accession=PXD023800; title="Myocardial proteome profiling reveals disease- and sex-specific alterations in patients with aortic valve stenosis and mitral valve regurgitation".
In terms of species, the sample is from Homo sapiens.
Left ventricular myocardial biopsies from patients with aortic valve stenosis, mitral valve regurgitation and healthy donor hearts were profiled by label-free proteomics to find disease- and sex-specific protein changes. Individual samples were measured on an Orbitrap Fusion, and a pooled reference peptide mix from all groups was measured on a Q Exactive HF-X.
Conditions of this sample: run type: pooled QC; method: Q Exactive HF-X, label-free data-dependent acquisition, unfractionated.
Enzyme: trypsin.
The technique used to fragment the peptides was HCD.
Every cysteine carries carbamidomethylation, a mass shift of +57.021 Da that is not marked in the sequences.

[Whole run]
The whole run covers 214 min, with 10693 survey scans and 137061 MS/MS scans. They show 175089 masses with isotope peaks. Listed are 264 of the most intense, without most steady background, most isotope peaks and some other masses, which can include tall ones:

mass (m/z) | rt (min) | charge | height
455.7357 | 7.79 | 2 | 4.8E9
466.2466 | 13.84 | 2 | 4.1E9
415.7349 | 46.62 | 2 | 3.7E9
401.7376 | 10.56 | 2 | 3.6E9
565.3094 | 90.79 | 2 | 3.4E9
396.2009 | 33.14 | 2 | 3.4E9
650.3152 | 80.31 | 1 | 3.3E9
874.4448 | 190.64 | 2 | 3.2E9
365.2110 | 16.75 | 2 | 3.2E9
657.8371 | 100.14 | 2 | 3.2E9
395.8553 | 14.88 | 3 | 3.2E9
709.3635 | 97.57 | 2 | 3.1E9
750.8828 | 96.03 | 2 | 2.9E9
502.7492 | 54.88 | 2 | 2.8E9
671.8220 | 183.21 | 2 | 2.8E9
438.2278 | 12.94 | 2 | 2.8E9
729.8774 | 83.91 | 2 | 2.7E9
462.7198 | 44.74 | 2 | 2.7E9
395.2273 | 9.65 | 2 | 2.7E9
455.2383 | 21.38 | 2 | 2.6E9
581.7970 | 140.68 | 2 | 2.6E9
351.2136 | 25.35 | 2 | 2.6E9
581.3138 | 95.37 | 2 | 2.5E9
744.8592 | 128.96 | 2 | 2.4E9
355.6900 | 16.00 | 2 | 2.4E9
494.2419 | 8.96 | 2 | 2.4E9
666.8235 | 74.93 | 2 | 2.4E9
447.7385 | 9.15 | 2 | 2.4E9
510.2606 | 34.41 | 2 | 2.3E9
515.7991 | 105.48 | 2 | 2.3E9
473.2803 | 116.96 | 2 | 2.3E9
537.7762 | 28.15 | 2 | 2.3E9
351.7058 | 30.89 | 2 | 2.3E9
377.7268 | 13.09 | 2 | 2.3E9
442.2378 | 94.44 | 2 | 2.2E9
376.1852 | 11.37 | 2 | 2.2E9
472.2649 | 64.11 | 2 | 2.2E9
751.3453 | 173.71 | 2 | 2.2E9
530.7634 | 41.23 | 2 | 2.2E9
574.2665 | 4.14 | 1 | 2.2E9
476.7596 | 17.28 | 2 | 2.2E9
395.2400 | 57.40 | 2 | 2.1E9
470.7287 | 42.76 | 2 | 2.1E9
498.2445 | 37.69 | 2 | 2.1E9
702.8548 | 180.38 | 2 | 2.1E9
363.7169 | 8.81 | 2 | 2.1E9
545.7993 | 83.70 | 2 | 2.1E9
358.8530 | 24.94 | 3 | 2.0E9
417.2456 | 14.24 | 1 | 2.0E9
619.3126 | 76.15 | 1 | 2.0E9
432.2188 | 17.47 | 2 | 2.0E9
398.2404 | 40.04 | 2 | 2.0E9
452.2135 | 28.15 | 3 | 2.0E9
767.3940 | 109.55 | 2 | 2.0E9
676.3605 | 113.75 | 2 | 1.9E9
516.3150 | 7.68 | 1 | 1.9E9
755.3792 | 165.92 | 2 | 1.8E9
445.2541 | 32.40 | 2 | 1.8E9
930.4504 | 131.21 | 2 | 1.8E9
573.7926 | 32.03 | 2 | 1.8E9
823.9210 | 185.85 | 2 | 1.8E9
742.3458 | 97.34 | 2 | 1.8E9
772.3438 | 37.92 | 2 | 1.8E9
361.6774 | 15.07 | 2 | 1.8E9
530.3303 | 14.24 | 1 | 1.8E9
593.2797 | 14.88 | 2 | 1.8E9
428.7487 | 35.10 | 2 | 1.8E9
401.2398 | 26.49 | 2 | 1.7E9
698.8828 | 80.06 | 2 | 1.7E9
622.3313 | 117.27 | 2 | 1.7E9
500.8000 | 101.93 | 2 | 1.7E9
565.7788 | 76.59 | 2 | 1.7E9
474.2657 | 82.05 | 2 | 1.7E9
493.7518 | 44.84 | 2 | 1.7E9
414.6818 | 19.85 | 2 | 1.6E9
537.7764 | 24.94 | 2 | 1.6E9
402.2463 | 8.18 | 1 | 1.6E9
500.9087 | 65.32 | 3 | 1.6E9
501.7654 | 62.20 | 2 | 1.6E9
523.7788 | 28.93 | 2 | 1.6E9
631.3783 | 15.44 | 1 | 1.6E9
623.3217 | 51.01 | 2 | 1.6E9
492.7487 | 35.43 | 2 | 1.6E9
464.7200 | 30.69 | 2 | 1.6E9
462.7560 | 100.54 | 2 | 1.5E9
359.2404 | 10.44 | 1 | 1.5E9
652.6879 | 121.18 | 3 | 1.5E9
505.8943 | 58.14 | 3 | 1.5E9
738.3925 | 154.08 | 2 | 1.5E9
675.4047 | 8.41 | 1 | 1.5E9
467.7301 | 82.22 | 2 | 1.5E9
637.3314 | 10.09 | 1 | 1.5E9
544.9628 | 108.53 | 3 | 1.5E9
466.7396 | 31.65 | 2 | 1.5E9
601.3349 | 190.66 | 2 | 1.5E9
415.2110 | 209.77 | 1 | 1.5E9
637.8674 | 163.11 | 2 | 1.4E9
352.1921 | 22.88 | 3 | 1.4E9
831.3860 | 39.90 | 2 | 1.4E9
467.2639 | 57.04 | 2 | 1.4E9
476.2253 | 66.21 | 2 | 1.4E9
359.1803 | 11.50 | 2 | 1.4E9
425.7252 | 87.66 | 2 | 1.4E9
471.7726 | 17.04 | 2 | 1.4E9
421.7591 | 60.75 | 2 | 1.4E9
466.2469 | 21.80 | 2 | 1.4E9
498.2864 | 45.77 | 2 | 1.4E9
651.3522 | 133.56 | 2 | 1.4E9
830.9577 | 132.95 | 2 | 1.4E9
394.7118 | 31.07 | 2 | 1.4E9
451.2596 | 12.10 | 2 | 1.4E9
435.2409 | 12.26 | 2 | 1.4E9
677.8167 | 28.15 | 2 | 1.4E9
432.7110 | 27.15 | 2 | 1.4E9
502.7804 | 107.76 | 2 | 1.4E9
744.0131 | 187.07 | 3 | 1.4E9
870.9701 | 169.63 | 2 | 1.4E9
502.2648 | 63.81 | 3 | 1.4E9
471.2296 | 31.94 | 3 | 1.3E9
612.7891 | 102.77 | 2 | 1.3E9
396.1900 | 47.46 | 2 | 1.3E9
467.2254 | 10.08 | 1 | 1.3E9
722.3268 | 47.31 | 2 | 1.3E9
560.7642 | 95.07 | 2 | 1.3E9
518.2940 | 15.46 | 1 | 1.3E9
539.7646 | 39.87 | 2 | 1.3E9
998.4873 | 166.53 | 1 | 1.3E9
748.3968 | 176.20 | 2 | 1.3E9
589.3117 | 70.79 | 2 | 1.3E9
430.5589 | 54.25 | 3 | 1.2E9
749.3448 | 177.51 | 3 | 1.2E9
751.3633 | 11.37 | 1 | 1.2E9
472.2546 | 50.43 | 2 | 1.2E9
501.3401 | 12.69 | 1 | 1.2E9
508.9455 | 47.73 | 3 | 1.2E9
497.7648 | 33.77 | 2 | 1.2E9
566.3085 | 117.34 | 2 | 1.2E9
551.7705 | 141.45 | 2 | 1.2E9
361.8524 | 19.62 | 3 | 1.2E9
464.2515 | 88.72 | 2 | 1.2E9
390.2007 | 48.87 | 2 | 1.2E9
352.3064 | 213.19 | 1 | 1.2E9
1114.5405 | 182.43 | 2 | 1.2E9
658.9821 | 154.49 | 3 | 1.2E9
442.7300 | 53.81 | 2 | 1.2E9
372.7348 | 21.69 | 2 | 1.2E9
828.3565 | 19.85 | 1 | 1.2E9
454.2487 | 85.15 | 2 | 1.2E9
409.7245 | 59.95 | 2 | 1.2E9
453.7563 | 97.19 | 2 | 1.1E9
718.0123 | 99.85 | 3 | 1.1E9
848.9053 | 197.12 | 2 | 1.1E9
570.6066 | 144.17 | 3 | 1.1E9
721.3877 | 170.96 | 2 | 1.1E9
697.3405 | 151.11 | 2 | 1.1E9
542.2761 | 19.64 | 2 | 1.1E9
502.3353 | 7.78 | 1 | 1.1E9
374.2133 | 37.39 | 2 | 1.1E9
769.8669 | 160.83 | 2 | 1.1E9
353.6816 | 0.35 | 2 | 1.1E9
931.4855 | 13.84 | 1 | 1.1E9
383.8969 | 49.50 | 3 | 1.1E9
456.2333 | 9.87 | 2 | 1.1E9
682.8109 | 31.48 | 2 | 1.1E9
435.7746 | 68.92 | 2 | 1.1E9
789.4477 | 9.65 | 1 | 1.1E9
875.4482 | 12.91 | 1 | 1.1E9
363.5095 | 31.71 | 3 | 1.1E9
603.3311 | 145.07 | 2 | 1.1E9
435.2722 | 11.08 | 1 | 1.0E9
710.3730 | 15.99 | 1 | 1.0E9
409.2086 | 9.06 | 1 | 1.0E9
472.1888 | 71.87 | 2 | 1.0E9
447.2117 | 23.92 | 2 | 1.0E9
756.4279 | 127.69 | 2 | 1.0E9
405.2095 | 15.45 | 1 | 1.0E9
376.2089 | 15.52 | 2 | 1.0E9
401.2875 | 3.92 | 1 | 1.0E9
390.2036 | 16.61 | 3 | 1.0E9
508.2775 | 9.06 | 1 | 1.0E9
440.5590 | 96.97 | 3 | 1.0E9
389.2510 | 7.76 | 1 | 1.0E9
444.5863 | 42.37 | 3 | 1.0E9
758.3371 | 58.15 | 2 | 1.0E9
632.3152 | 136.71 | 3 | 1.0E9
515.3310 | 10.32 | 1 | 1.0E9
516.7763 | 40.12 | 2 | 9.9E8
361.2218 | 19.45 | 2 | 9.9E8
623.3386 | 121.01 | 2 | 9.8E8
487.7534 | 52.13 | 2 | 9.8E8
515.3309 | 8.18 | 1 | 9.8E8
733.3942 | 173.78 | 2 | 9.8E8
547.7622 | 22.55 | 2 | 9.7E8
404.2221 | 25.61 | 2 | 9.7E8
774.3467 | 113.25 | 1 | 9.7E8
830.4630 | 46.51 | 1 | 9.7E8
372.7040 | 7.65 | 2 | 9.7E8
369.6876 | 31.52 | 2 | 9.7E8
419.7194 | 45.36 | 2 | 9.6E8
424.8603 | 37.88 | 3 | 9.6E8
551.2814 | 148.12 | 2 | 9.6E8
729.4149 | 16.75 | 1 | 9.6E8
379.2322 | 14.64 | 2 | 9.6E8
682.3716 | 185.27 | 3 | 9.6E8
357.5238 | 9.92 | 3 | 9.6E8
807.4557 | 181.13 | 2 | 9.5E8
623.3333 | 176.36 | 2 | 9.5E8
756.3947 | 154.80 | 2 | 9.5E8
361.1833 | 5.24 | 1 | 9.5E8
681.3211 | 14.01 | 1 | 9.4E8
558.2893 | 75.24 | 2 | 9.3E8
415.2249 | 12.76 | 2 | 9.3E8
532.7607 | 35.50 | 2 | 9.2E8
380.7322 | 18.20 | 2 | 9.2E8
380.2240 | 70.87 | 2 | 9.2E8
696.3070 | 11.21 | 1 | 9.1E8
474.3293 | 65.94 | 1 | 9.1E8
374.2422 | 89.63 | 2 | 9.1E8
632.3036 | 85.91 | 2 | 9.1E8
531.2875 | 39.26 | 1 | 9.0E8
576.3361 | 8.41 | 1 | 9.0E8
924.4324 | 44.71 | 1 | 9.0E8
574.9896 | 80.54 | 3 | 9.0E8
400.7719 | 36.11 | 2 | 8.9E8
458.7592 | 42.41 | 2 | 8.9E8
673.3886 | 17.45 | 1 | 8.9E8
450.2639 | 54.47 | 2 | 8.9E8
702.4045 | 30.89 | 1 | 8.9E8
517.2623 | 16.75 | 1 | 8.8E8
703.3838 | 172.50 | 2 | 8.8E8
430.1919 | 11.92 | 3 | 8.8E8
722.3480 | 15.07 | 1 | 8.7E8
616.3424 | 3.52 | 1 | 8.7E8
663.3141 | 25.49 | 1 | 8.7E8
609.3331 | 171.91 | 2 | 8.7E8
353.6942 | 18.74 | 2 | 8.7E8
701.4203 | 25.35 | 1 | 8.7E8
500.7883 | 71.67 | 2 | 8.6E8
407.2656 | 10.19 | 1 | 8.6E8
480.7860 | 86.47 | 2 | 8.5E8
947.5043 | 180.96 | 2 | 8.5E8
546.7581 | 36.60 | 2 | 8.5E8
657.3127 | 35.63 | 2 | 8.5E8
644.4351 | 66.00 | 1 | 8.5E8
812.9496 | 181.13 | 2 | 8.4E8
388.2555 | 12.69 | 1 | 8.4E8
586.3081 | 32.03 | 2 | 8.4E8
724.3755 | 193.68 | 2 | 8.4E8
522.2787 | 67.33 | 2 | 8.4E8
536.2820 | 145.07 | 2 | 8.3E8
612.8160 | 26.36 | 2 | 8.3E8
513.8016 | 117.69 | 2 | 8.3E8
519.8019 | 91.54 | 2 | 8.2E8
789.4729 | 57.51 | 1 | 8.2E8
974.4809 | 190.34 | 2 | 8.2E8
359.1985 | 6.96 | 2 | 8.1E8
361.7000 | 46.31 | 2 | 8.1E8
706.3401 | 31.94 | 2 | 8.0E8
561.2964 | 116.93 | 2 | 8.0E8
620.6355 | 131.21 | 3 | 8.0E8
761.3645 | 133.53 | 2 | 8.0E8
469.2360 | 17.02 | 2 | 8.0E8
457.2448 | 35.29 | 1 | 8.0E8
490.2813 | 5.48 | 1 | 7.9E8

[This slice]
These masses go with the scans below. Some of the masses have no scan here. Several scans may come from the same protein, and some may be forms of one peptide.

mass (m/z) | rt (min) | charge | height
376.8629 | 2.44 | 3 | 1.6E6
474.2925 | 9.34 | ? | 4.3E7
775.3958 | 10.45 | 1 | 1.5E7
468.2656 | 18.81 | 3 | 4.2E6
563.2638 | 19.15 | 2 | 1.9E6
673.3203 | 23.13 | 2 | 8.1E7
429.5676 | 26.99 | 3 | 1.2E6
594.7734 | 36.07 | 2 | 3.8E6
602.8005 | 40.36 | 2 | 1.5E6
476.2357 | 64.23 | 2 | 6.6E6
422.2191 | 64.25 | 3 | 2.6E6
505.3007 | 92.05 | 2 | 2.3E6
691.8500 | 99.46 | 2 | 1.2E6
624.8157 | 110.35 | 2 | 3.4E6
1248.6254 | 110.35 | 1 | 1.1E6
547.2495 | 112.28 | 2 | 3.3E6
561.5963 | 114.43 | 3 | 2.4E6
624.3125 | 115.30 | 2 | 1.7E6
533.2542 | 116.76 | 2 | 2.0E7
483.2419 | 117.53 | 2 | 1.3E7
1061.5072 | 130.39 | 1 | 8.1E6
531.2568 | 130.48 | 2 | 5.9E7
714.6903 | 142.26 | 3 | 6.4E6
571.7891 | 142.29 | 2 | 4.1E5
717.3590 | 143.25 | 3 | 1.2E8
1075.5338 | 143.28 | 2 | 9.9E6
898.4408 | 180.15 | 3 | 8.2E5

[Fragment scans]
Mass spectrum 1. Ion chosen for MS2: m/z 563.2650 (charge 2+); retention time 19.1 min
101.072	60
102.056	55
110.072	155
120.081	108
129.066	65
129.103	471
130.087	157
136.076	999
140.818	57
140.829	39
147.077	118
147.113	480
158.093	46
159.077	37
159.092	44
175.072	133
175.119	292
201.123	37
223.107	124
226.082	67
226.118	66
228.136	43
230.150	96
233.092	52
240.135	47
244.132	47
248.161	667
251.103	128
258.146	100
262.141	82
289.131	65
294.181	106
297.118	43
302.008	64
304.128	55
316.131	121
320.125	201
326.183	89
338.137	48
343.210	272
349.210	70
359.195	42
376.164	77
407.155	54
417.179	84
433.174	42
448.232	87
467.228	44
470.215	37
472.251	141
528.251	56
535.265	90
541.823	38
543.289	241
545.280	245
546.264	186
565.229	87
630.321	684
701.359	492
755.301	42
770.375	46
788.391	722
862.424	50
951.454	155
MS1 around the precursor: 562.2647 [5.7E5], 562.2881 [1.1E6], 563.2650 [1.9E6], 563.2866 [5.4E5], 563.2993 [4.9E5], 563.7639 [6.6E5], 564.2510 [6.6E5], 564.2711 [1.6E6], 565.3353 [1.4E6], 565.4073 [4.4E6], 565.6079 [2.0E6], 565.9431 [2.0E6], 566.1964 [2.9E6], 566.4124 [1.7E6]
Ion assignments: [(102.056, "imm E"), (136.076, "imm Y"), (147.077, "a2"), (158.093, "y1-NH3"), (159.077, "internal SA"), (175.072, "b2"), (175.119, "y1"), (223.107, "internal SY-CO"), (233.092, "internal SY-H2O"), (251.103, "internal SY"), (320.125, "b3-H2O"), (326.183, "y3-NH3"), (338.137, "b3"), (343.210, "y3"), (407.155, "b4-H2O"), (467.228, "y9-H2O++"), (472.251, "y4"), (543.289, "y5"), (565.229, "b6-H2O"), (630.321, "y6"), (701.359, "y7"), (770.375, "y8-H2O"), (788.391, "y8"), (951.454, "y9")]
Peptide call: SSYSASAEPAR
Match confidence: 99%
Source protein: Enoyl-[acyl-carrier-protein] reductase, mitochondrial (MECR, Q9BV79)

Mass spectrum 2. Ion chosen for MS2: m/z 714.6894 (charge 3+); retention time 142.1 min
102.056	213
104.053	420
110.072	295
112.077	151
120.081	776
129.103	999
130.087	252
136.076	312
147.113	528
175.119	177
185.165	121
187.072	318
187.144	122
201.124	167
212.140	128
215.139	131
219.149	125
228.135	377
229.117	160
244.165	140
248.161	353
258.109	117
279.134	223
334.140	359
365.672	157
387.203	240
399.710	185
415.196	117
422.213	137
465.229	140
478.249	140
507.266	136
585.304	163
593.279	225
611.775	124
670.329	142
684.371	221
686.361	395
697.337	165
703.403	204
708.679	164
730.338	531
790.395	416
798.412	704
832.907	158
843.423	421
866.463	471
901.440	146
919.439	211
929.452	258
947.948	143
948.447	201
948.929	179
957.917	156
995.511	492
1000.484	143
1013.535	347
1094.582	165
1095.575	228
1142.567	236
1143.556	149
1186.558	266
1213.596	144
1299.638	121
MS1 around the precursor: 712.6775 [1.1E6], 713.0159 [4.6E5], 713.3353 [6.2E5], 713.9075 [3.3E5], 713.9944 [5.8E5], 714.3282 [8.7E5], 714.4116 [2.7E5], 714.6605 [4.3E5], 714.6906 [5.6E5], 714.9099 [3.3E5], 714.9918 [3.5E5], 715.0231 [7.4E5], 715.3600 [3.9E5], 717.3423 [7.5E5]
Ion assignments: [(102.056, "a1"), (104.053, "imm M"), (110.072, "imm H"), (129.103, "y1-H2O"), (130.087, "y1-NH3"), (147.113, "y1"), (187.072, "internal EG"), (201.124, "internal VE-CO"), (229.117, "internal VE"), (248.161, "y2"), (258.109, "internal AEG"), (365.672, "y6++"), (399.710, "b7++"), (422.213, "y7++"), (465.229, "b8++"), (478.249, "y4"), (507.266, "y9++"), (585.304, "b5"), (593.279, "y5"), (684.371, "b6"), (708.679, "prec-H2O+++"), (730.338, "y6"), (798.412, "b7"), (832.907, "b15++"), (843.423, "y7"), (929.452, "b8"), (947.948, "b17++"), (948.447, "b17++ isotope"), (995.511, "y9-H2O"), (1000.484, "b9"), (1013.535, "y9"), (1142.567, "y10"), (1186.558, "b11"), (1213.596, "y11"), (1299.638, "b12")]
Peptide call: ERVEAVNMAEGIIHDTETK
Match confidence: 98%
Source protein: Stress-70 protein, mitochondrial (HSPA9, P38646)

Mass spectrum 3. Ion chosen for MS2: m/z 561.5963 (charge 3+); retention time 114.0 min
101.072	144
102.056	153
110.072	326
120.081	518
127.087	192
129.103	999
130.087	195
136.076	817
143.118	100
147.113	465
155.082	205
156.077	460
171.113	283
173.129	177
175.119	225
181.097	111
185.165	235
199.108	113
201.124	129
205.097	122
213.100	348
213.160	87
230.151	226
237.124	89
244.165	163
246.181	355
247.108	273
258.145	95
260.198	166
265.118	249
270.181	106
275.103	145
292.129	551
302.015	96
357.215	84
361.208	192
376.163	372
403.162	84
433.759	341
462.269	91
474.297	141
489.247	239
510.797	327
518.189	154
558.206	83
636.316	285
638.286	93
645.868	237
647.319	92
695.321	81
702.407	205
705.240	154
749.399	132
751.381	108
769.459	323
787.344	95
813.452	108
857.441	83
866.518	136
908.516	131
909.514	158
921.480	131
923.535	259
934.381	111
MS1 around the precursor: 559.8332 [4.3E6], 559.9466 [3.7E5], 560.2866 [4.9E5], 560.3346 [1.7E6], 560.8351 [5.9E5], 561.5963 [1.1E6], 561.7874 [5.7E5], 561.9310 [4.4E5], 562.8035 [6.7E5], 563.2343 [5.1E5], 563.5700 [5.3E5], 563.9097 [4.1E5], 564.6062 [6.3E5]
Ion assignments: [(102.056, "imm E"), (110.072, "imm H"), (120.081, "imm F"), (136.076, "imm Y"), (156.077, "y1"), (199.108, "b4-NH3++"), (213.100, "y2"), (230.151, "b2"), (376.163, "y3"), (489.247, "y4"), (558.206, "internal PSDEE"), (636.316, "y5"), (705.240, "internal PSDEEM[+15.9949]"), (749.399, "y6"), (787.344, "b7"), (934.381, "b8")]
Peptide call: TKPSDEEM[+15.9949]LFIYGH
Match confidence: 98%
Source protein: Acyl-CoA-binding protein (DBI, P07108)

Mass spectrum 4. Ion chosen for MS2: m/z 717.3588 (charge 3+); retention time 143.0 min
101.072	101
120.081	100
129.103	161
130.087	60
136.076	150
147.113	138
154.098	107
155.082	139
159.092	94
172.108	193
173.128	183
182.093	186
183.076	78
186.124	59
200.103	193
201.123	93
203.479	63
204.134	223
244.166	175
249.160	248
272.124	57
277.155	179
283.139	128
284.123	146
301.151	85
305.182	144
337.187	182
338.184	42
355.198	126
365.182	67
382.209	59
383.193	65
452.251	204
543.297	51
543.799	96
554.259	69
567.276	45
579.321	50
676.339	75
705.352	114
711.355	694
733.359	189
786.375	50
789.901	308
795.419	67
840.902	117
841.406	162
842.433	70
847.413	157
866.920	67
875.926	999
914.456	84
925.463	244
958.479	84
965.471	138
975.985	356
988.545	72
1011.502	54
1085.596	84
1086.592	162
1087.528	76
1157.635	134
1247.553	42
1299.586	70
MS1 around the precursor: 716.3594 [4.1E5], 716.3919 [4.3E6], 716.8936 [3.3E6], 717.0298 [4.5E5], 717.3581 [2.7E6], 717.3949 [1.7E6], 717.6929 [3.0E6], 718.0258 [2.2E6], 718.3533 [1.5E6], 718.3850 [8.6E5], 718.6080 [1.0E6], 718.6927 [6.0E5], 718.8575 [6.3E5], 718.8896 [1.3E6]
Ion assignments: [(101.072, "a1"), (120.081, "imm F"), (129.103, "y1-H2O"), (130.087, "y1-NH3"), (147.113, "y1"), (155.082, "internal PG"), (172.108, "a2"), (173.128, "internal TV-CO"), (182.093, "b2-H2O"), (183.076, "b2-NH3"), (186.124, "y2-H2O"), (200.103, "b2"), (201.123, "internal TV"), (204.134, "y2"), (272.124, "internal VGD"), (283.139, "b3-H2O"), (284.123, "b3-NH3"), (301.151, "b3"), (305.182, "y3"), (382.209, "b4-H2O"), (383.193, "b4-NH3"), (452.251, "y4"), (554.259, "b6-H2O"), (567.276, "y5"), (676.339, "y12++"), (711.355, "prec-H2O+++"), (733.359, "y13++"), (789.901, "y14++"), (840.902, "b16-H2O++"), (841.406, "b16-H2O++ isotope"), (847.413, "y15++"), (866.920, "y16-H2O++"), (875.926, "y16++"), (925.463, "y17++"), (965.471, "y9"), (975.985, "y18++"), (1011.502, "y19++")]
Peptide call: QATVGDINTERPGMLDFTGK
Match confidence: 99%
Source protein: Acyl-CoA-binding protein (DBI, P07108)

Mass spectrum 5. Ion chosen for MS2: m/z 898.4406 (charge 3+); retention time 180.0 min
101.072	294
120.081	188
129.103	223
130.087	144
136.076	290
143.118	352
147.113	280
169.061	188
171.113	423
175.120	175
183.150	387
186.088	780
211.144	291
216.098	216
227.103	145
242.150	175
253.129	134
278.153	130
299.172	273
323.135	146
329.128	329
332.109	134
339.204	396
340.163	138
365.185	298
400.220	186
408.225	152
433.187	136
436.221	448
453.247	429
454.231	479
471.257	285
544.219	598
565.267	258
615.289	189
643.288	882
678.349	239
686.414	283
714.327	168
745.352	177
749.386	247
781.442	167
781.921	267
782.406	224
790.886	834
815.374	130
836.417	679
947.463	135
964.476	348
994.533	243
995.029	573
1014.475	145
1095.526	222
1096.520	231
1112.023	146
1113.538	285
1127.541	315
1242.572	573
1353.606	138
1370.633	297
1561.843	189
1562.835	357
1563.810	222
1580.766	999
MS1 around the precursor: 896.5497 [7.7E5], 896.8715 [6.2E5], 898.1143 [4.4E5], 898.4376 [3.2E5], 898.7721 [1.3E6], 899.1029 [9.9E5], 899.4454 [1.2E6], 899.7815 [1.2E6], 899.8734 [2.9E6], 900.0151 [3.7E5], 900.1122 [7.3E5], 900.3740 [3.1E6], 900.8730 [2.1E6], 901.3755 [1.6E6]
Ion assignments: [(101.072, "imm Q"), (129.103, "y1-H2O"), (130.087, "y1-NH3"), (136.076, "imm Y"), (147.113, "y1"), (169.061, "b2-NH3"), (183.150, "internal PL-CO"), (186.088, "b2"), (211.144, "internal PL"), (216.098, "internal SQ"), (242.150, "internal QL"), (278.153, "y2"), (299.172, "b3"), (329.128, "internal PAC"), (339.204, "internal PLQ"), (365.185, "y3"), (400.220, "b4"), (436.221, "y4"), (453.247, "b5-H2O"), (454.231, "b5-NH3"), (471.257, "b5"), (544.219, "internal PACSQ"), (565.267, "y5"), (643.288, "internal PACSQV"), (678.349, "y6"), (745.352, "internal PLQDYQ"), (749.386, "y7"), (790.886, "y14++"), (836.417, "y8"), (947.463, "y9-NH3"), (964.476, "y9"), (1014.475, "b10"), (1095.526, "b11-H2O"), (1096.520, "b11-NH3"), (1112.023, "y20++"), (1113.538, "b11"), (1127.541, "y10"), (1242.572, "y11"), (1353.606, "y12-NH3"), (1370.633, "y12"), (1580.766, "y14")]
Peptide call: GQLTAPACSQVPLQDYQSALEASMK
Match confidence: 99%
Source protein: Enoyl-[acyl-carrier-protein] reductase, mitochondrial (MECR, Q9BV79)

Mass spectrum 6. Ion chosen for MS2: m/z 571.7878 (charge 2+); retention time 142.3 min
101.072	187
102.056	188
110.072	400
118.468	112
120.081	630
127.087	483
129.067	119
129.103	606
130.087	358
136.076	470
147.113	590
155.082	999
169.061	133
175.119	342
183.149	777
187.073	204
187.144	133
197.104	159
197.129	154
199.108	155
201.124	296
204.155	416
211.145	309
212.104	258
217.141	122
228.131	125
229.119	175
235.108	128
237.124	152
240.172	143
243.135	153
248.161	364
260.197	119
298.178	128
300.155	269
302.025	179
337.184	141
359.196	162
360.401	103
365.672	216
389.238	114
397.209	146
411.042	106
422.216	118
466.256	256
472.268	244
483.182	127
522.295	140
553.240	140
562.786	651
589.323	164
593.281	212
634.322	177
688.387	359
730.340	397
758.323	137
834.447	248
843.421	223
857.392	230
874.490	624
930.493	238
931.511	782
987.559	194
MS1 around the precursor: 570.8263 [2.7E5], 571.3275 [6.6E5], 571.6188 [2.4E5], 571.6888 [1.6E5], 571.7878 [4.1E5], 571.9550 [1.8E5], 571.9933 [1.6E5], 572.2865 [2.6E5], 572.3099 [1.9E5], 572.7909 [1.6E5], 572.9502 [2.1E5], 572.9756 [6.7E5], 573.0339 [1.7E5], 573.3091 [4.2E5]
Relative to scan 2, this peptide measures about 999.49 Da lighter. The peaks in common include scan 2's y1, y2, y5, y6, y6++, y7 and y7++. Moved by the same mass: that scan's b11 to 187.073 (b2 here), b12 to 300.155 (b3 here).
Ion assignments: [(102.056, "a1"), (110.072, "imm H"), (129.103, "y1-H2O"), (130.087, "y1-NH3"), (147.113, "y1"), (169.061, "b2-H2O"), (187.073, "b2"), (248.161, "y2"), (300.155, "b3"), (359.196, "y3-H2O"), (365.672, "y6++"), (422.216, "y7++"), (483.182, "internal HDTE"), (562.786, "prec-H2O++"), (593.281, "y5"), (730.340, "y6"), (843.421, "y7")]
Peptide call: EGIIHDTETK
Match confidence: 99%
Source protein: Stress-70 protein, mitochondrial (HSPA9, P38646)

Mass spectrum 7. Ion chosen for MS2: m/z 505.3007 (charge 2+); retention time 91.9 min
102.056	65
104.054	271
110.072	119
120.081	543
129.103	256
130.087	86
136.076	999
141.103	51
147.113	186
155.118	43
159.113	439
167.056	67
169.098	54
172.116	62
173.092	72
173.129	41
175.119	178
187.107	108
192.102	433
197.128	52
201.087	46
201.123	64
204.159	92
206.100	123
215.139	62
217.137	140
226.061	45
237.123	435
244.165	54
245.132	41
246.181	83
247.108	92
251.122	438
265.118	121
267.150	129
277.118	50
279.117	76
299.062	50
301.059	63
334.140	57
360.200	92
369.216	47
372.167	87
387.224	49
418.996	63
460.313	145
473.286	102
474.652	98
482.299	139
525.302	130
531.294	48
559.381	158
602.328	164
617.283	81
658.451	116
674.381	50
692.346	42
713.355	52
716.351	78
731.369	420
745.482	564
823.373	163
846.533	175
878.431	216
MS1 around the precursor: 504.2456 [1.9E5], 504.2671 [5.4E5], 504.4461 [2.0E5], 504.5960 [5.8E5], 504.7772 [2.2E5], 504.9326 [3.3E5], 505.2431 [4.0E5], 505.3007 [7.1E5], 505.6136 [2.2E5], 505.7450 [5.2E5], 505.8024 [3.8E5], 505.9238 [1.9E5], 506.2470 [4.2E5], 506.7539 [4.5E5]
Ion assignments: [(129.103, "y1-H2O"), (130.087, "y1-NH3"), (136.076, "imm Y"), (147.113, "y1"), (237.123, "a2"), (246.181, "y2"), (247.108, "b2-H2O"), (265.118, "b2"), (334.140, "b3-H2O"), (387.224, "internal TSVV"), (460.313, "y4"), (559.381, "y5"), (658.451, "y6"), (745.482, "y7"), (846.533, "y8")]
Peptide call: YTSVVTLVK
Match confidence: 99%
Source protein: Coenzyme Q-binding protein COQ10 homolog B, mitochondrial (COQ10B, Q9H8M1)

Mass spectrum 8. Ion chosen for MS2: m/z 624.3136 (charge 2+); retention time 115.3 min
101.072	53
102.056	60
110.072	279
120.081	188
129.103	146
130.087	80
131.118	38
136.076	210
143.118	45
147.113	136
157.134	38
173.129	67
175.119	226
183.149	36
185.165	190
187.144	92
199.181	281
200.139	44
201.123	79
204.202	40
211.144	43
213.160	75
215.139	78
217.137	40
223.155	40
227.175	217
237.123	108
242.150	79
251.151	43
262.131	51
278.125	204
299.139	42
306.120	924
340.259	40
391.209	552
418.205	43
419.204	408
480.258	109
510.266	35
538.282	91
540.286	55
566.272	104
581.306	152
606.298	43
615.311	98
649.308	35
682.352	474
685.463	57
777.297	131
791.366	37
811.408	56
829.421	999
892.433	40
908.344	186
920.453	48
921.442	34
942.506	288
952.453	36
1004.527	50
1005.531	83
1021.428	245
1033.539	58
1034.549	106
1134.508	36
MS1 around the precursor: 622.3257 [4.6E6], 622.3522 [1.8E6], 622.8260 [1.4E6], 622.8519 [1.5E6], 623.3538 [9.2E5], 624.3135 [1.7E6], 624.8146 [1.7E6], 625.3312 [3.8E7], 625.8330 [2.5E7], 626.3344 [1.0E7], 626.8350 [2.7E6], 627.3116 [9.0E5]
Ion assignments: [(101.072, "imm Q"), (110.072, "imm H"), (120.081, "imm F"), (175.119, "y1"), (223.155, "internal HI-CO"), (251.151, "internal HI"), (278.125, "a3"), (306.120, "b3"), (391.209, "a4"), (419.204, "b4"), (480.258, "y4"), (540.286, "y9++"), (566.272, "b5"), (581.306, "y5"), (615.311, "prec-H2O++"), (649.308, "b6-H2O"), (682.352, "y6"), (811.408, "y7-H2O"), (829.421, "y7"), (942.506, "y8")]
Peptide call: [-17.0265]-QGHIFTTGFTR
Match confidence: 99%
Source protein: Isoform 5 of Coronin-6 (CORO6, Q6QEF8-5)

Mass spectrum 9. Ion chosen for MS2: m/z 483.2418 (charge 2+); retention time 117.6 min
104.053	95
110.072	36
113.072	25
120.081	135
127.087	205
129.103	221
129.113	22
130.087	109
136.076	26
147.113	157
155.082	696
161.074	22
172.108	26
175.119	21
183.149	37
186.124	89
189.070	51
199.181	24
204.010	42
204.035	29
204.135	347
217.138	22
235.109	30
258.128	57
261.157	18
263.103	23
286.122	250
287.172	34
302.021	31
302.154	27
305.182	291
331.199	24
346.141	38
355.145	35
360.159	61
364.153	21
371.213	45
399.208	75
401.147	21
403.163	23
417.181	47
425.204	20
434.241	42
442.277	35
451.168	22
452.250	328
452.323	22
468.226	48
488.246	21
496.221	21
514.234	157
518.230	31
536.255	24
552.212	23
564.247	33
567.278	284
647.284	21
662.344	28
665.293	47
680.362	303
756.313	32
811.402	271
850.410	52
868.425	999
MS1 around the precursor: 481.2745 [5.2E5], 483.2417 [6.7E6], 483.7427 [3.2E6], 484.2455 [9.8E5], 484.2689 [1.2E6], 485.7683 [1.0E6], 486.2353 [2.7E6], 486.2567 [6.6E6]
Relative to scan 4, this peptide measures about 1184.59 Da lighter. Shared peaks include scan 4's y1, y2, y3, y4 and y5.
Ion assignments: [(104.053, "imm M"), (120.081, "imm F"), (127.087, "a2"), (129.103, "y1-H2O"), (130.087, "y1-NH3"), (147.113, "y1"), (155.082, "b2"), (161.074, "internal GM-CO"), (186.124, "y2-H2O"), (189.070, "internal GM"), (204.135, "y2"), (235.109, "internal DF-CO"), (258.128, "a3"), (263.103, "internal DF"), (286.122, "b3"), (287.172, "y3-H2O"), (302.154, "internal GML"), (305.182, "y3"), (346.141, "internal DFT-H2O"), (360.159, "internal MLD"), (364.153, "internal DFT"), (371.213, "a4"), (399.208, "b4"), (417.181, "internal GMLD"), (434.241, "y4-H2O"), (452.250, "y4"), (496.221, "b5-H2O"), (514.234, "b5"), (567.278, "y5"), (680.362, "y6"), (811.402, "y7"), (850.410, "y8-H2O"), (868.425, "y8")]
Peptide call: PGMLDFTGK
Match confidence: 99%
Source protein: Acyl-CoA-binding protein (DBI, P07108)

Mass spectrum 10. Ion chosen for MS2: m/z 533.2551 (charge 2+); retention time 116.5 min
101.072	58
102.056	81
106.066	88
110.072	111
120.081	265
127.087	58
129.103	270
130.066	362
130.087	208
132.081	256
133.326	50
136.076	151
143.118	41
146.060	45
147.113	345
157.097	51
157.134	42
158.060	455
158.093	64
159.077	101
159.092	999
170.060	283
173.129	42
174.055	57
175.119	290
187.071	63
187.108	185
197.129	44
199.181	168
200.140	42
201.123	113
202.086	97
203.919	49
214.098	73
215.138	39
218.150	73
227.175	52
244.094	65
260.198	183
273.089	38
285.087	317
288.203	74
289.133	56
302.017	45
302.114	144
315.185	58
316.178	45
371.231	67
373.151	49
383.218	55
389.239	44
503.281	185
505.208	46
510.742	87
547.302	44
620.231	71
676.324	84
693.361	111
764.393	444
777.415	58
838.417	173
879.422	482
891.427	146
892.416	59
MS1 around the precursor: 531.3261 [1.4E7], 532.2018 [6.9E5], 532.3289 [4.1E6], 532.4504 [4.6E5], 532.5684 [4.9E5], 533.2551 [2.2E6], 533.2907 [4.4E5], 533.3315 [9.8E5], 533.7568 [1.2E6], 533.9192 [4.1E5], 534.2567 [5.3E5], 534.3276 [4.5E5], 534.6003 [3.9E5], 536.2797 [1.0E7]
Ion assignments: [(102.056, "imm E"), (129.103, "y1-H2O"), (130.087, "y1-NH3"), (147.113, "y1"), (159.092, "imm W"), (260.198, "y2"), (302.114, "b2"), (371.231, "y3-H2O"), (373.151, "b3"), (389.239, "y3"), (503.281, "y4"), (505.208, "internal AW[+3.9949]NE"), (676.324, "y5-NH3"), (693.361, "y5"), (764.393, "y6"), (879.422, "y7")]
Peptide call: WDAW[+3.9949]NELK
Match confidence: 90%
Source protein: Acyl-CoA-binding protein (DBI, P07108)

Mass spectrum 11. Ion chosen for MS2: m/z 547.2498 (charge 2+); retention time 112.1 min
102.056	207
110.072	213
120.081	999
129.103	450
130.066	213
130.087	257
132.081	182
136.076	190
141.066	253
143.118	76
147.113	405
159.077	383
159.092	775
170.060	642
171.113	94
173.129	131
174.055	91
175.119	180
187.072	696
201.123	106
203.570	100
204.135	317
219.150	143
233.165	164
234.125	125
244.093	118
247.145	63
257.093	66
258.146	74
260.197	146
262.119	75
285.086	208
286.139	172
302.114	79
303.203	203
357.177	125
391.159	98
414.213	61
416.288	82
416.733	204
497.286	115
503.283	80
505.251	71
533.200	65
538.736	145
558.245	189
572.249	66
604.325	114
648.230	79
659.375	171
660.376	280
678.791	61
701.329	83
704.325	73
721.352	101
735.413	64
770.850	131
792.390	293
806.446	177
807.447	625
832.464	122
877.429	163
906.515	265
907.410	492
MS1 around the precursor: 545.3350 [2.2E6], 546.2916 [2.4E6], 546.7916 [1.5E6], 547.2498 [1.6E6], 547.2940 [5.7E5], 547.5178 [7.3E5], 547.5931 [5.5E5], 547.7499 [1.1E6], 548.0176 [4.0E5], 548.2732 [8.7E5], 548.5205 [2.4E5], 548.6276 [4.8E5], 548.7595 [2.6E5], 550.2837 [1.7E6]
Against scan 10, this peptide measures about 27.99 Da heavier. Recurring here: that scan's b2, y1, y2 and y4. Shifted by that mass: scan 10's y5 to 721.352, y6 to 792.390, y7 to 907.410.
Ion assignments: [(102.056, "imm E"), (129.103, "y1-H2O"), (130.087, "y1-NH3"), (147.113, "y1"), (159.092, "imm W"), (260.197, "y2"), (302.114, "b2"), (357.177, "internal NEL"), (503.283, "y4"), (533.200, "internal AW[+31.9898]NE"), (538.736, "prec-NH3++"), (704.325, "y5-NH3"), (721.352, "y5"), (792.390, "y6"), (907.410, "y7")]
Peptide call: WDAW[+31.9898]NELK
Match confidence: 90%
Source protein: Acyl-CoA-binding protein (DBI, P07108)

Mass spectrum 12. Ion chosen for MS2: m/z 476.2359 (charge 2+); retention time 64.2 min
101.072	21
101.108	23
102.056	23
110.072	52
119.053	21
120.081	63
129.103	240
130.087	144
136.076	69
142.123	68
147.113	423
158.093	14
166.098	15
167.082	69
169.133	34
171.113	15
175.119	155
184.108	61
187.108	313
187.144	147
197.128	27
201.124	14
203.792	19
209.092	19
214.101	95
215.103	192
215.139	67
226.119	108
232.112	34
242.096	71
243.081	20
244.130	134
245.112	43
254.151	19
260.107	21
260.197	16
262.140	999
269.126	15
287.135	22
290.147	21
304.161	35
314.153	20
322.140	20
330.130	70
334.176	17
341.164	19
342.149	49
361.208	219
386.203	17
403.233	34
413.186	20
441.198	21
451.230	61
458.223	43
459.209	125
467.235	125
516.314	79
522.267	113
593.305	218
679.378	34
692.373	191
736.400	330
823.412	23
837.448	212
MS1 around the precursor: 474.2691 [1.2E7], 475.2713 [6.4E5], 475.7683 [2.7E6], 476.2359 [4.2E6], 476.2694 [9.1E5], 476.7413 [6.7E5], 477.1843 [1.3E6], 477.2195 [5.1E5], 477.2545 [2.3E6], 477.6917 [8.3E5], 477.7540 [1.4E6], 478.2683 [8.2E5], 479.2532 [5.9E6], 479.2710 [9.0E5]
Ion assignments: [(101.072, "a1"), (102.056, "imm E"), (120.081, "imm F"), (158.093, "y1-NH3"), (175.119, "y1"), (232.112, "a2"), (242.096, "b2-H2O"), (243.081, "b2-NH3"), (260.107, "b2"), (287.135, "y2-NH3"), (304.161, "y2"), (341.164, "b3-H2O"), (342.149, "b3-NH3"), (413.186, "b4-NH3"), (451.230, "y3"), (467.235, "prec-H2O++"), (522.267, "y4"), (593.305, "y5"), (692.373, "y6"), (823.412, "y7")]
Peptide call: QMVAAFER
Match confidence: 90%
Source protein: Coenzyme Q-binding protein COQ10 homolog B, mitochondrial (COQ10B, Q9H8M1)
Likely co-fragmented peptide: ITGYIVER (2+, m/z 475.77): b2 215.139, y3 403.233, y4 516.314, y5 679.378, y6 736.400, y7 837.448

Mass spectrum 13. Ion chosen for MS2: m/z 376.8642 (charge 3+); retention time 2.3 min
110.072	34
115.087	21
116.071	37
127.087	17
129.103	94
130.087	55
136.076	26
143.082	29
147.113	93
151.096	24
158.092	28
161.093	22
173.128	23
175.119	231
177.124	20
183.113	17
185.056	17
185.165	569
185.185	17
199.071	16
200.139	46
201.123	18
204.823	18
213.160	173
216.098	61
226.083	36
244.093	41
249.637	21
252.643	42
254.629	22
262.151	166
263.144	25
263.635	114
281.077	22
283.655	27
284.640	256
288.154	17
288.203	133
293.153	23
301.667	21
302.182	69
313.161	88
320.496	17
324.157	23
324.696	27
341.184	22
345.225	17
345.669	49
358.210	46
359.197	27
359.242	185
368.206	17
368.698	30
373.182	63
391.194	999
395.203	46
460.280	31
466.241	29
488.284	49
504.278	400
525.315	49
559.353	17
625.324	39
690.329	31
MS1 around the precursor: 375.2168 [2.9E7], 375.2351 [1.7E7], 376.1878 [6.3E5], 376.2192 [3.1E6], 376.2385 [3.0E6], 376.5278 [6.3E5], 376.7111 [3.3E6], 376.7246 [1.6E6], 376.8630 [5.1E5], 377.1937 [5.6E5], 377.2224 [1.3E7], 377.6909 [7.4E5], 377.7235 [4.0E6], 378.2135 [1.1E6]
Ion assignments: nothing assigned
Peptide call: not identified

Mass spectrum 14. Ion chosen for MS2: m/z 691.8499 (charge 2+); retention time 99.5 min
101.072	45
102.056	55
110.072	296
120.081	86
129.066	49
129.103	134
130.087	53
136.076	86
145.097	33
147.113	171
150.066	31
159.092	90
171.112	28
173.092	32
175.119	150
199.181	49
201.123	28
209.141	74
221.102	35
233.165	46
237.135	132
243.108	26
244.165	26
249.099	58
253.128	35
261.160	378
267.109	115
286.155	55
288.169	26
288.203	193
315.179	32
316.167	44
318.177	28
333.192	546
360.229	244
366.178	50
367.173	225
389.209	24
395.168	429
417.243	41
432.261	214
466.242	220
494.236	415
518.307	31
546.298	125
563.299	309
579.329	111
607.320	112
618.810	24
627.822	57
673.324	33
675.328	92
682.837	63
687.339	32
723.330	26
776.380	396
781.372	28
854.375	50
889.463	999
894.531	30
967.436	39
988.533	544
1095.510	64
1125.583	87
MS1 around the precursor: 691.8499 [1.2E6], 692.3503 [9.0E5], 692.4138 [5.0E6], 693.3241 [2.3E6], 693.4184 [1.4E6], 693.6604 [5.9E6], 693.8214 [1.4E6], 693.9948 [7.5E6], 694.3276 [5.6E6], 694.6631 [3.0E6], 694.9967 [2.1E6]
Ion assignments: [(101.072, "a2"), (102.056, "imm E"), (110.072, "imm H"), (129.066, "b2"), (175.119, "y1"), (209.141, "internal HV-CO"), (237.135, "internal HV"), (249.099, "internal EH-H2O"), (267.109, "internal EH"), (288.203, "y2"), (366.178, "internal EHV"), (367.173, "a4"), (395.168, "b4"), (417.243, "y3"), (466.242, "a5"), (494.236, "b5"), (563.299, "y9++"), (579.329, "a6"), (607.320, "b6"), (618.810, "y10-H2O++"), (627.822, "y10++"), (675.328, "y5"), (776.380, "y6"), (889.463, "y7"), (988.533, "y8"), (1125.583, "y9")]
Peptide call: GAEHVITEEELR
Match confidence: 99%
Source protein: Enoyl-[acyl-carrier-protein] reductase, mitochondrial (MECR, Q9BV79)

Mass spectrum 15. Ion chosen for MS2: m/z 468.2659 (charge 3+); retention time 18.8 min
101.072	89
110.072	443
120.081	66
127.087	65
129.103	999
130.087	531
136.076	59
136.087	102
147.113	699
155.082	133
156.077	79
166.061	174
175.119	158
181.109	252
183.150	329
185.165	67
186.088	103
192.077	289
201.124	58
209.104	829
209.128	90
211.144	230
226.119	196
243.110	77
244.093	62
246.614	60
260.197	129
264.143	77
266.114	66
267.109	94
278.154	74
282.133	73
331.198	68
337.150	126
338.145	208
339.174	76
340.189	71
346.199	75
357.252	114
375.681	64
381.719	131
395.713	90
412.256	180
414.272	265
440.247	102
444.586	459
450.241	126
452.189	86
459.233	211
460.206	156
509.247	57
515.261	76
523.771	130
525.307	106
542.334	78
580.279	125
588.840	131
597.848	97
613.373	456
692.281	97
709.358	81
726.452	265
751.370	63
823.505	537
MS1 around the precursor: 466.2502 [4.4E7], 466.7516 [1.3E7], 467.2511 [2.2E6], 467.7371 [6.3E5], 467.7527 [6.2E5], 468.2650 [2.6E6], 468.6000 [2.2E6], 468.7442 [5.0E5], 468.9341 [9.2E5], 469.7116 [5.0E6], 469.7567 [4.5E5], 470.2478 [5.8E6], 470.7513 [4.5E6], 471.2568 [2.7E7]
Ion assignments: [(101.072, "imm Q"), (110.072, "imm H"), (127.087, "internal GP-CO"), (129.103, "y1-H2O"), (130.087, "y1-NH3"), (147.113, "y1"), (155.082, "internal GP"), (181.109, "a2"), (183.150, "internal PL-CO"), (186.088, "internal QG"), (209.104, "b2"), (211.144, "internal PL"), (244.093, "internal EN"), (260.197, "y2"), (267.109, "internal HE"), (282.133, "b5-NH3++"), (338.145, "b3"), (339.174, "b6++"), (357.252, "y3"), (395.713, "b7++"), (412.256, "y8++"), (414.272, "y4"), (444.586, "y12+++"), (452.189, "b4"), (509.247, "internal HENK"), (515.261, "b10-NH3++"), (523.771, "b10++"), (525.307, "y5-NH3"), (542.334, "y5"), (580.279, "b5"), (588.840, "y11-H2O++"), (597.848, "y11++"), (613.373, "y6"), (726.452, "y7"), (823.505, "y8")]
Peptide call: AHENKPLAQGPLK
Match confidence: 99%
Source protein: Cytosolic 5'-nucleotidase 1A (NT5C1A, Q9BXI3)

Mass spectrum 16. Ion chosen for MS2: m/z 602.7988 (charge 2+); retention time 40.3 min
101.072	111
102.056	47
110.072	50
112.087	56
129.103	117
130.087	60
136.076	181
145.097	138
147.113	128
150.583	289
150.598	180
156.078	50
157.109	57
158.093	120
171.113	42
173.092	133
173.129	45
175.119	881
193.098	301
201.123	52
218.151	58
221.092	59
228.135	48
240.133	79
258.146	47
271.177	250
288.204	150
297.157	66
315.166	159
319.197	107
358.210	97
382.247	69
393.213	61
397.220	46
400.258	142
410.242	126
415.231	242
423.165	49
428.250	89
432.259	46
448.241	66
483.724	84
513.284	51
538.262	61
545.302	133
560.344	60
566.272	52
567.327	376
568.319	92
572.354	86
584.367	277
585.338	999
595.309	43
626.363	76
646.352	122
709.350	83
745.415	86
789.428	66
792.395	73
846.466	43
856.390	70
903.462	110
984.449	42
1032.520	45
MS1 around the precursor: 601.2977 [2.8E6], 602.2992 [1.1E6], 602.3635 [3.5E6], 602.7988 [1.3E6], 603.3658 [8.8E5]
Ion assignments: [(102.056, "imm E"), (110.072, "imm H"), (129.103, "y1-H2O"), (130.087, "y1-NH3"), (136.076, "imm Y"), (145.097, "a2"), (147.113, "y1"), (173.092, "b2"), (201.123, "y2-NH3"), (218.151, "y2"), (319.197, "y3"), (513.284, "y5"), (626.363, "y6"), (789.428, "y7"), (903.462, "y8"), (1032.520, "y9")]
Peptide call: TAENYLGHTAK
Match confidence: 90%
Source protein: Stress-70 protein, mitochondrial (HSPA9, P38646)

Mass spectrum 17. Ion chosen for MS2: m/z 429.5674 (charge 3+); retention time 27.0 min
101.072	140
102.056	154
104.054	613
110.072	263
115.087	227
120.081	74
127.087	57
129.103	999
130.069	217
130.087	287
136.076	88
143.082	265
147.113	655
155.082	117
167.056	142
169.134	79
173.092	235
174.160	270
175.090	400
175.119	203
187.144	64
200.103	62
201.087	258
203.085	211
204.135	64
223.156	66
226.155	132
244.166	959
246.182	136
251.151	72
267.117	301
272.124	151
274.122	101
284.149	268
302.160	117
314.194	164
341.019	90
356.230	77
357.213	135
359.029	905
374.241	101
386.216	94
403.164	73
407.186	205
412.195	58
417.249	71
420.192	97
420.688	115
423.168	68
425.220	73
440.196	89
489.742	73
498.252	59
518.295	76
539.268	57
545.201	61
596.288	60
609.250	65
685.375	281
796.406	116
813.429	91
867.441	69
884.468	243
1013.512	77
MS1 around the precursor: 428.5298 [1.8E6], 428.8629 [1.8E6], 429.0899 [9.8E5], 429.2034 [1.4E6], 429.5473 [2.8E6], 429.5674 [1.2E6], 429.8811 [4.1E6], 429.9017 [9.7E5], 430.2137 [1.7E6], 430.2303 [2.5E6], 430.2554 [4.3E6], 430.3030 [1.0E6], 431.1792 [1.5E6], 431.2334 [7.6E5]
Ion assignments: nothing assigned
Peptide call: no peptide assigned

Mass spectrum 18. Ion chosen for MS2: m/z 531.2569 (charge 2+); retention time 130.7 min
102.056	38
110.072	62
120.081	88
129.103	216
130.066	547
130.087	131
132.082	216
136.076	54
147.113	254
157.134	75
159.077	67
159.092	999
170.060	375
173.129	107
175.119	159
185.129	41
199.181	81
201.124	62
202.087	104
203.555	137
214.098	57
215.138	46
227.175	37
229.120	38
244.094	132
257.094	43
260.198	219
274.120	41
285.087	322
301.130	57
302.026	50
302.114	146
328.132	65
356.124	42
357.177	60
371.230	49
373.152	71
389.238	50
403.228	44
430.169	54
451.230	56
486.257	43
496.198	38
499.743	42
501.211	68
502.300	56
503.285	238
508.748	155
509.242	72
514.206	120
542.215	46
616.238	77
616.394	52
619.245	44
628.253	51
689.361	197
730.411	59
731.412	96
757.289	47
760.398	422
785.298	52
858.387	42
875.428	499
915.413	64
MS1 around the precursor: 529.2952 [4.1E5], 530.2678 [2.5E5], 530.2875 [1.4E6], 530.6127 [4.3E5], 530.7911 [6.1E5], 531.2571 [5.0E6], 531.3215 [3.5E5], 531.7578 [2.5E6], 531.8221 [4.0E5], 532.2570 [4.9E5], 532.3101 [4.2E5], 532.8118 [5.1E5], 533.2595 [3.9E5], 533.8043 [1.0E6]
Compared with scan 10, this peptide measures about 4.00 Da lighter. Recurring here: scan 10's b2, b3, y1, y2, y3 and y4. Shifted by that mass: that scan's y5 to 689.361, y6 to 760.398, y7 to 875.428.
Ion assignments: [(102.056, "imm E"), (129.103, "y1-H2O"), (130.087, "y1-NH3"), (147.113, "y1"), (159.092, "imm W"), (244.094, "internal NE"), (260.198, "y2"), (274.120, "a2"), (301.130, "internal WN"), (302.114, "b2"), (357.177, "internal NEL"), (371.230, "y3-H2O"), (373.152, "b3"), (389.238, "y3"), (486.257, "y4-NH3"), (501.211, "internal AWNE"), (503.285, "y4"), (689.361, "y5"), (760.398, "y6"), (785.298, "b6-NH3"), (875.428, "y7"), (915.413, "b7")]
Peptide call: WDAWNELK
Match confidence: 99%
Source protein: Acyl-CoA-binding protein (DBI, P07108)

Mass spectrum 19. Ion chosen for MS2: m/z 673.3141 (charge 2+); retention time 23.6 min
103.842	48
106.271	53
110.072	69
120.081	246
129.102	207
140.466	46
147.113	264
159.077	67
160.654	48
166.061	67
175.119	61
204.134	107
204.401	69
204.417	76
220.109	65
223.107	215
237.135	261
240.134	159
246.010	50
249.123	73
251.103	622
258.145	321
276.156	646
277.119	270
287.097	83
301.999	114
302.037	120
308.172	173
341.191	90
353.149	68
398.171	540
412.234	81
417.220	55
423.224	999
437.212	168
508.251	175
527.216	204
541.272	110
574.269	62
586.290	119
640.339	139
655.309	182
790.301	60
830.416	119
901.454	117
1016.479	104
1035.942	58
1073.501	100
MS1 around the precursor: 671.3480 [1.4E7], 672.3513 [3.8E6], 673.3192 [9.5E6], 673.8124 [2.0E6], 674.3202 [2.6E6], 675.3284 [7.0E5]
Ion assignments: [(110.072, "imm H"), (129.102, "y1-H2O"), (147.113, "y1"), (159.077, "b2"), (204.134, "y2"), (341.191, "y3"), (412.234, "y4"), (541.272, "y5"), (640.339, "y6"), (830.416, "y7"), (901.454, "y8"), (1016.479, "y9"), (1073.501, "y10")]
Peptide call: ASNGDAW[+3.9949]VEAHGK
Match confidence: 90%
Source protein: Stress-70 protein, mitochondrial (HSPA9, P38646)

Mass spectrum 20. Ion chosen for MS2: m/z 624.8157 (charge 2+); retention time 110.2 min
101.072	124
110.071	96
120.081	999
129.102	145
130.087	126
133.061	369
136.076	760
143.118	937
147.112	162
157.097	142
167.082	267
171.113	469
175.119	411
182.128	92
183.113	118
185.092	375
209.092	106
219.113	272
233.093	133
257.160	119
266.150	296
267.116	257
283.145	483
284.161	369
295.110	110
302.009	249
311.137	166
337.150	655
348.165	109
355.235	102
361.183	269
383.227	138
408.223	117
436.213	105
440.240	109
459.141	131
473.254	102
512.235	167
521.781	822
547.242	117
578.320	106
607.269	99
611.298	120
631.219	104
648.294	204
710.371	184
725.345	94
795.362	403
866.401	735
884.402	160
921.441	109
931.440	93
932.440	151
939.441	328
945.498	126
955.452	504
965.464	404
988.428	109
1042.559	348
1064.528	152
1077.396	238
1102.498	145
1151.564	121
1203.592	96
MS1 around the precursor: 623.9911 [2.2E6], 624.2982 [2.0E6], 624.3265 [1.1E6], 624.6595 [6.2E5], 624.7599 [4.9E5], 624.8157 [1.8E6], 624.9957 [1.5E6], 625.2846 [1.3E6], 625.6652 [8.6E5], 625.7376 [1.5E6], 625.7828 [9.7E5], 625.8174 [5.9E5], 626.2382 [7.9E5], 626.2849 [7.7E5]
Ion assignments: [(120.081, "imm F"), (157.097, "a2"), (167.082, "b2-H2O"), (175.119, "y1"), (185.092, "b2"), (266.150, "b3-H2O"), (284.161, "b3"), (355.235, "a4"), (361.183, "y3"), (383.227, "b4"), (547.242, "y5"), (648.294, "y6"), (795.362, "y7"), (866.401, "y8"), (965.464, "y9"), (1064.528, "y10"), (1151.564, "y11")]
Peptide call: PSVVAFTADGER
Match confidence: 99%
Source protein: Stress-70 protein, mitochondrial (HSPA9, P38646)

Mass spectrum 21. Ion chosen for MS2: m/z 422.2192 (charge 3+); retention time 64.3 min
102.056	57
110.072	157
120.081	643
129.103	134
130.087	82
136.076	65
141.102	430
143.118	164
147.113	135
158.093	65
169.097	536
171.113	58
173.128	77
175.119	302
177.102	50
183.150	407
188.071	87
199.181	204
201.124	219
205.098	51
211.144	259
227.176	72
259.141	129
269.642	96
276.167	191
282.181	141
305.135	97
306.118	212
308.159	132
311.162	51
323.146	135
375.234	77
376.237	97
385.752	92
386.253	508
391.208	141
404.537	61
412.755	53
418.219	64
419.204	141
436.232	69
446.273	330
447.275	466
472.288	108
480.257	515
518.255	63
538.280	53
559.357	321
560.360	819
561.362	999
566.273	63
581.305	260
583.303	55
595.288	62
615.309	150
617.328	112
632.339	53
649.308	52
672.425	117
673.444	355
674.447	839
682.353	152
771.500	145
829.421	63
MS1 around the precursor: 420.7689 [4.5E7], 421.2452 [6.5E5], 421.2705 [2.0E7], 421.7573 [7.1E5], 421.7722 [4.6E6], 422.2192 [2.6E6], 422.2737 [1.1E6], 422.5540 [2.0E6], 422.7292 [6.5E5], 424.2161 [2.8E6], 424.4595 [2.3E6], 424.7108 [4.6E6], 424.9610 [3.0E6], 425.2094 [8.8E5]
Relative to scan 8, this peptide measures about 17.02 Da heavier. Shared peaks include scan 8's y1, y4, y5, y6 and y7. Moved by the same mass: that scan's b3 to 323.146, b4 to 436.232, b5 to 583.303.
Ion assignments: [(110.072, "imm H"), (120.081, "imm F"), (158.093, "a2"), (175.119, "y1"), (259.141, "y2-NH3"), (276.167, "y2"), (305.135, "b3-H2O"), (306.118, "b3-NH3"), (323.146, "b3"), (418.219, "b4-H2O"), (419.204, "b4-NH3"), (436.232, "b4"), (480.257, "y4"), (566.273, "b5-NH3"), (581.305, "y5"), (583.303, "b5"), (682.353, "y6"), (829.421, "y7")]
Peptide call: QGHIFTTGFTR
Match confidence: 99%
Source protein: Isoform 5 of Coronin-6 (CORO6, Q6QEF8-5)
Likely co-fragmented peptide: APIIAVTR (2+, m/z 420.77): b2 169.097, b3 282.181, y3 375.234, y4 446.273, y5 559.357

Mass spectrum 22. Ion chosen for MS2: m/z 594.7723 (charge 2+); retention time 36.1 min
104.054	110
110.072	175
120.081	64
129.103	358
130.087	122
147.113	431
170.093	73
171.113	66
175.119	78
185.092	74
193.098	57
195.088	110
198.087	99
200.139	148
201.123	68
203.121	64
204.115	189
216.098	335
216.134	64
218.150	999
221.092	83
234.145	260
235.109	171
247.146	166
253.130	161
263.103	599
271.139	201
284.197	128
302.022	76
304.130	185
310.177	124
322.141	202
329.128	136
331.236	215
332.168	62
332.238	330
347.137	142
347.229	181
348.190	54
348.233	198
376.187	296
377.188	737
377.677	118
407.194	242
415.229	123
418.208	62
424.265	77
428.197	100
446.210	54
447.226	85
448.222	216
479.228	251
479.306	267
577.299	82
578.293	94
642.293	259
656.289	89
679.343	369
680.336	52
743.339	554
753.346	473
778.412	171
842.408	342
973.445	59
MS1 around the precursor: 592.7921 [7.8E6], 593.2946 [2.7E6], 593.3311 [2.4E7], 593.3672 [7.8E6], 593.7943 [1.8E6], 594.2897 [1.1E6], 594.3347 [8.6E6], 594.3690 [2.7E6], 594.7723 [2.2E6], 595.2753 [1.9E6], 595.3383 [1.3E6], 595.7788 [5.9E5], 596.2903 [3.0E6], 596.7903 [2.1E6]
Ion assignments: [(104.054, "imm M"), (129.103, "y1-H2O"), (130.087, "y1-NH3"), (147.113, "y1"), (198.087, "b3-H2O"), (200.139, "y2-H2O"), (201.123, "y2-NH3"), (216.098, "b3"), (218.150, "y2"), (304.130, "internal TYG-H2O"), (322.141, "internal TYG"), (329.128, "b4-H2O"), (347.137, "b4"), (415.229, "y5-CH4SO"), (428.197, "b5-H2O"), (446.210, "b5"), (479.228, "y5"), (578.293, "y6-CH4SO"), (642.293, "y6"), (679.343, "y7-CH4SO"), (743.339, "y7"), (778.412, "y8-CH4SO"), (842.408, "y8"), (973.445, "y9")]
Peptide call: GGTMVTYGGM[+15.9949]AK
Match confidence: 99%
Source protein: Enoyl-[acyl-carrier-protein] reductase, mitochondrial (MECR, Q9BV79)

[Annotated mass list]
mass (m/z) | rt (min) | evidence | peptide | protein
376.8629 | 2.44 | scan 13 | not assigned | -
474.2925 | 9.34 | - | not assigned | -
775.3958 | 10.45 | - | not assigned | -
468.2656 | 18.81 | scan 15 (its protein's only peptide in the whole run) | AHENKPLAQGPLK | NT5C1A (rests on one peptide)
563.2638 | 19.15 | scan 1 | SSYSASAEPAR | MECR
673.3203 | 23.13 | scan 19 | ASNGDAW[+3.9949]VEAHGK | HSPA9
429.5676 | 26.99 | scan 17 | not assigned | -
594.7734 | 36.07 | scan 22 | GGTMVTYGGM[+15.9949]AK | MECR
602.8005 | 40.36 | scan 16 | TAENYLGHTAK | HSPA9
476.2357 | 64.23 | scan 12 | QMVAAFER | COQ10B
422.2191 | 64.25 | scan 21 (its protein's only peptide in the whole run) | QGHIFTTGFTR | CORO6 (rests on one peptide)
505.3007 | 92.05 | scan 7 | YTSVVTLVK | COQ10B
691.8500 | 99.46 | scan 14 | GAEHVITEEELR | MECR
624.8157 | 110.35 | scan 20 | PSVVAFTADGER | HSPA9
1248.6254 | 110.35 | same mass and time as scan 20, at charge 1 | PSVVAFTADGER | HSPA9
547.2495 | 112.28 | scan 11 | WDAW[+31.9898]NELK | DBI
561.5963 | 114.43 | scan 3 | TKPSDEEM[+15.9949]LFIYGH | DBI
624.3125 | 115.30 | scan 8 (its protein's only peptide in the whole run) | [-17.0265]-QGHIFTTGFTR | CORO6 (rests on one peptide)
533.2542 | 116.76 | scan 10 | WDAW[+3.9949]NELK | DBI
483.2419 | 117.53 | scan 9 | PGMLDFTGK | DBI
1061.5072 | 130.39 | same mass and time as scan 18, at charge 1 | WDAWNELK | DBI
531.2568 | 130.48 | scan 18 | WDAWNELK | DBI
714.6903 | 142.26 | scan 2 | ERVEAVNMAEGIIHDTETK | HSPA9
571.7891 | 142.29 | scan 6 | EGIIHDTETK | HSPA9
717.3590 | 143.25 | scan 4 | QATVGDINTERPGMLDFTGK | DBI
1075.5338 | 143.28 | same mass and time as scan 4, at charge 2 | QATVGDINTERPGMLDFTGK | DBI
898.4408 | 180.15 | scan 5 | GQLTAPACSQVPLQDYQSALEASMK | MECR

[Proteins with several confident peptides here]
- Scans 1, 5, 14 and 22: 4 peptides of Enoyl-[acyl-carrier-protein] reductase, mitochondrial (MECR, Q9BV79). These scans cover residues 32-42, 232-243, 279-290 and 338-362 of its 373 residues.
- Scans 2, 6, 16, 19 and 20: 5 peptides of Stress-70 protein, mitochondrial (HSPA9, P38646). These scans cover residues 88-99, 147-159, 177-187 and 577-595 of its 679 residues.
- Scans 3, 4, 9, 10, 11 and 18: 4 peptides of Acyl-CoA-binding protein (DBI, P07108). These scans cover residues 18-31, 34-53 and 56-63 of its 87 residues.
- Scans 7 and 12: 2 peptides of Coenzyme Q-binding protein COQ10 homolog B, mitochondrial (COQ10B, Q9H8M1). These scans cover residues 136-144 and 207-214 of its 238 residues.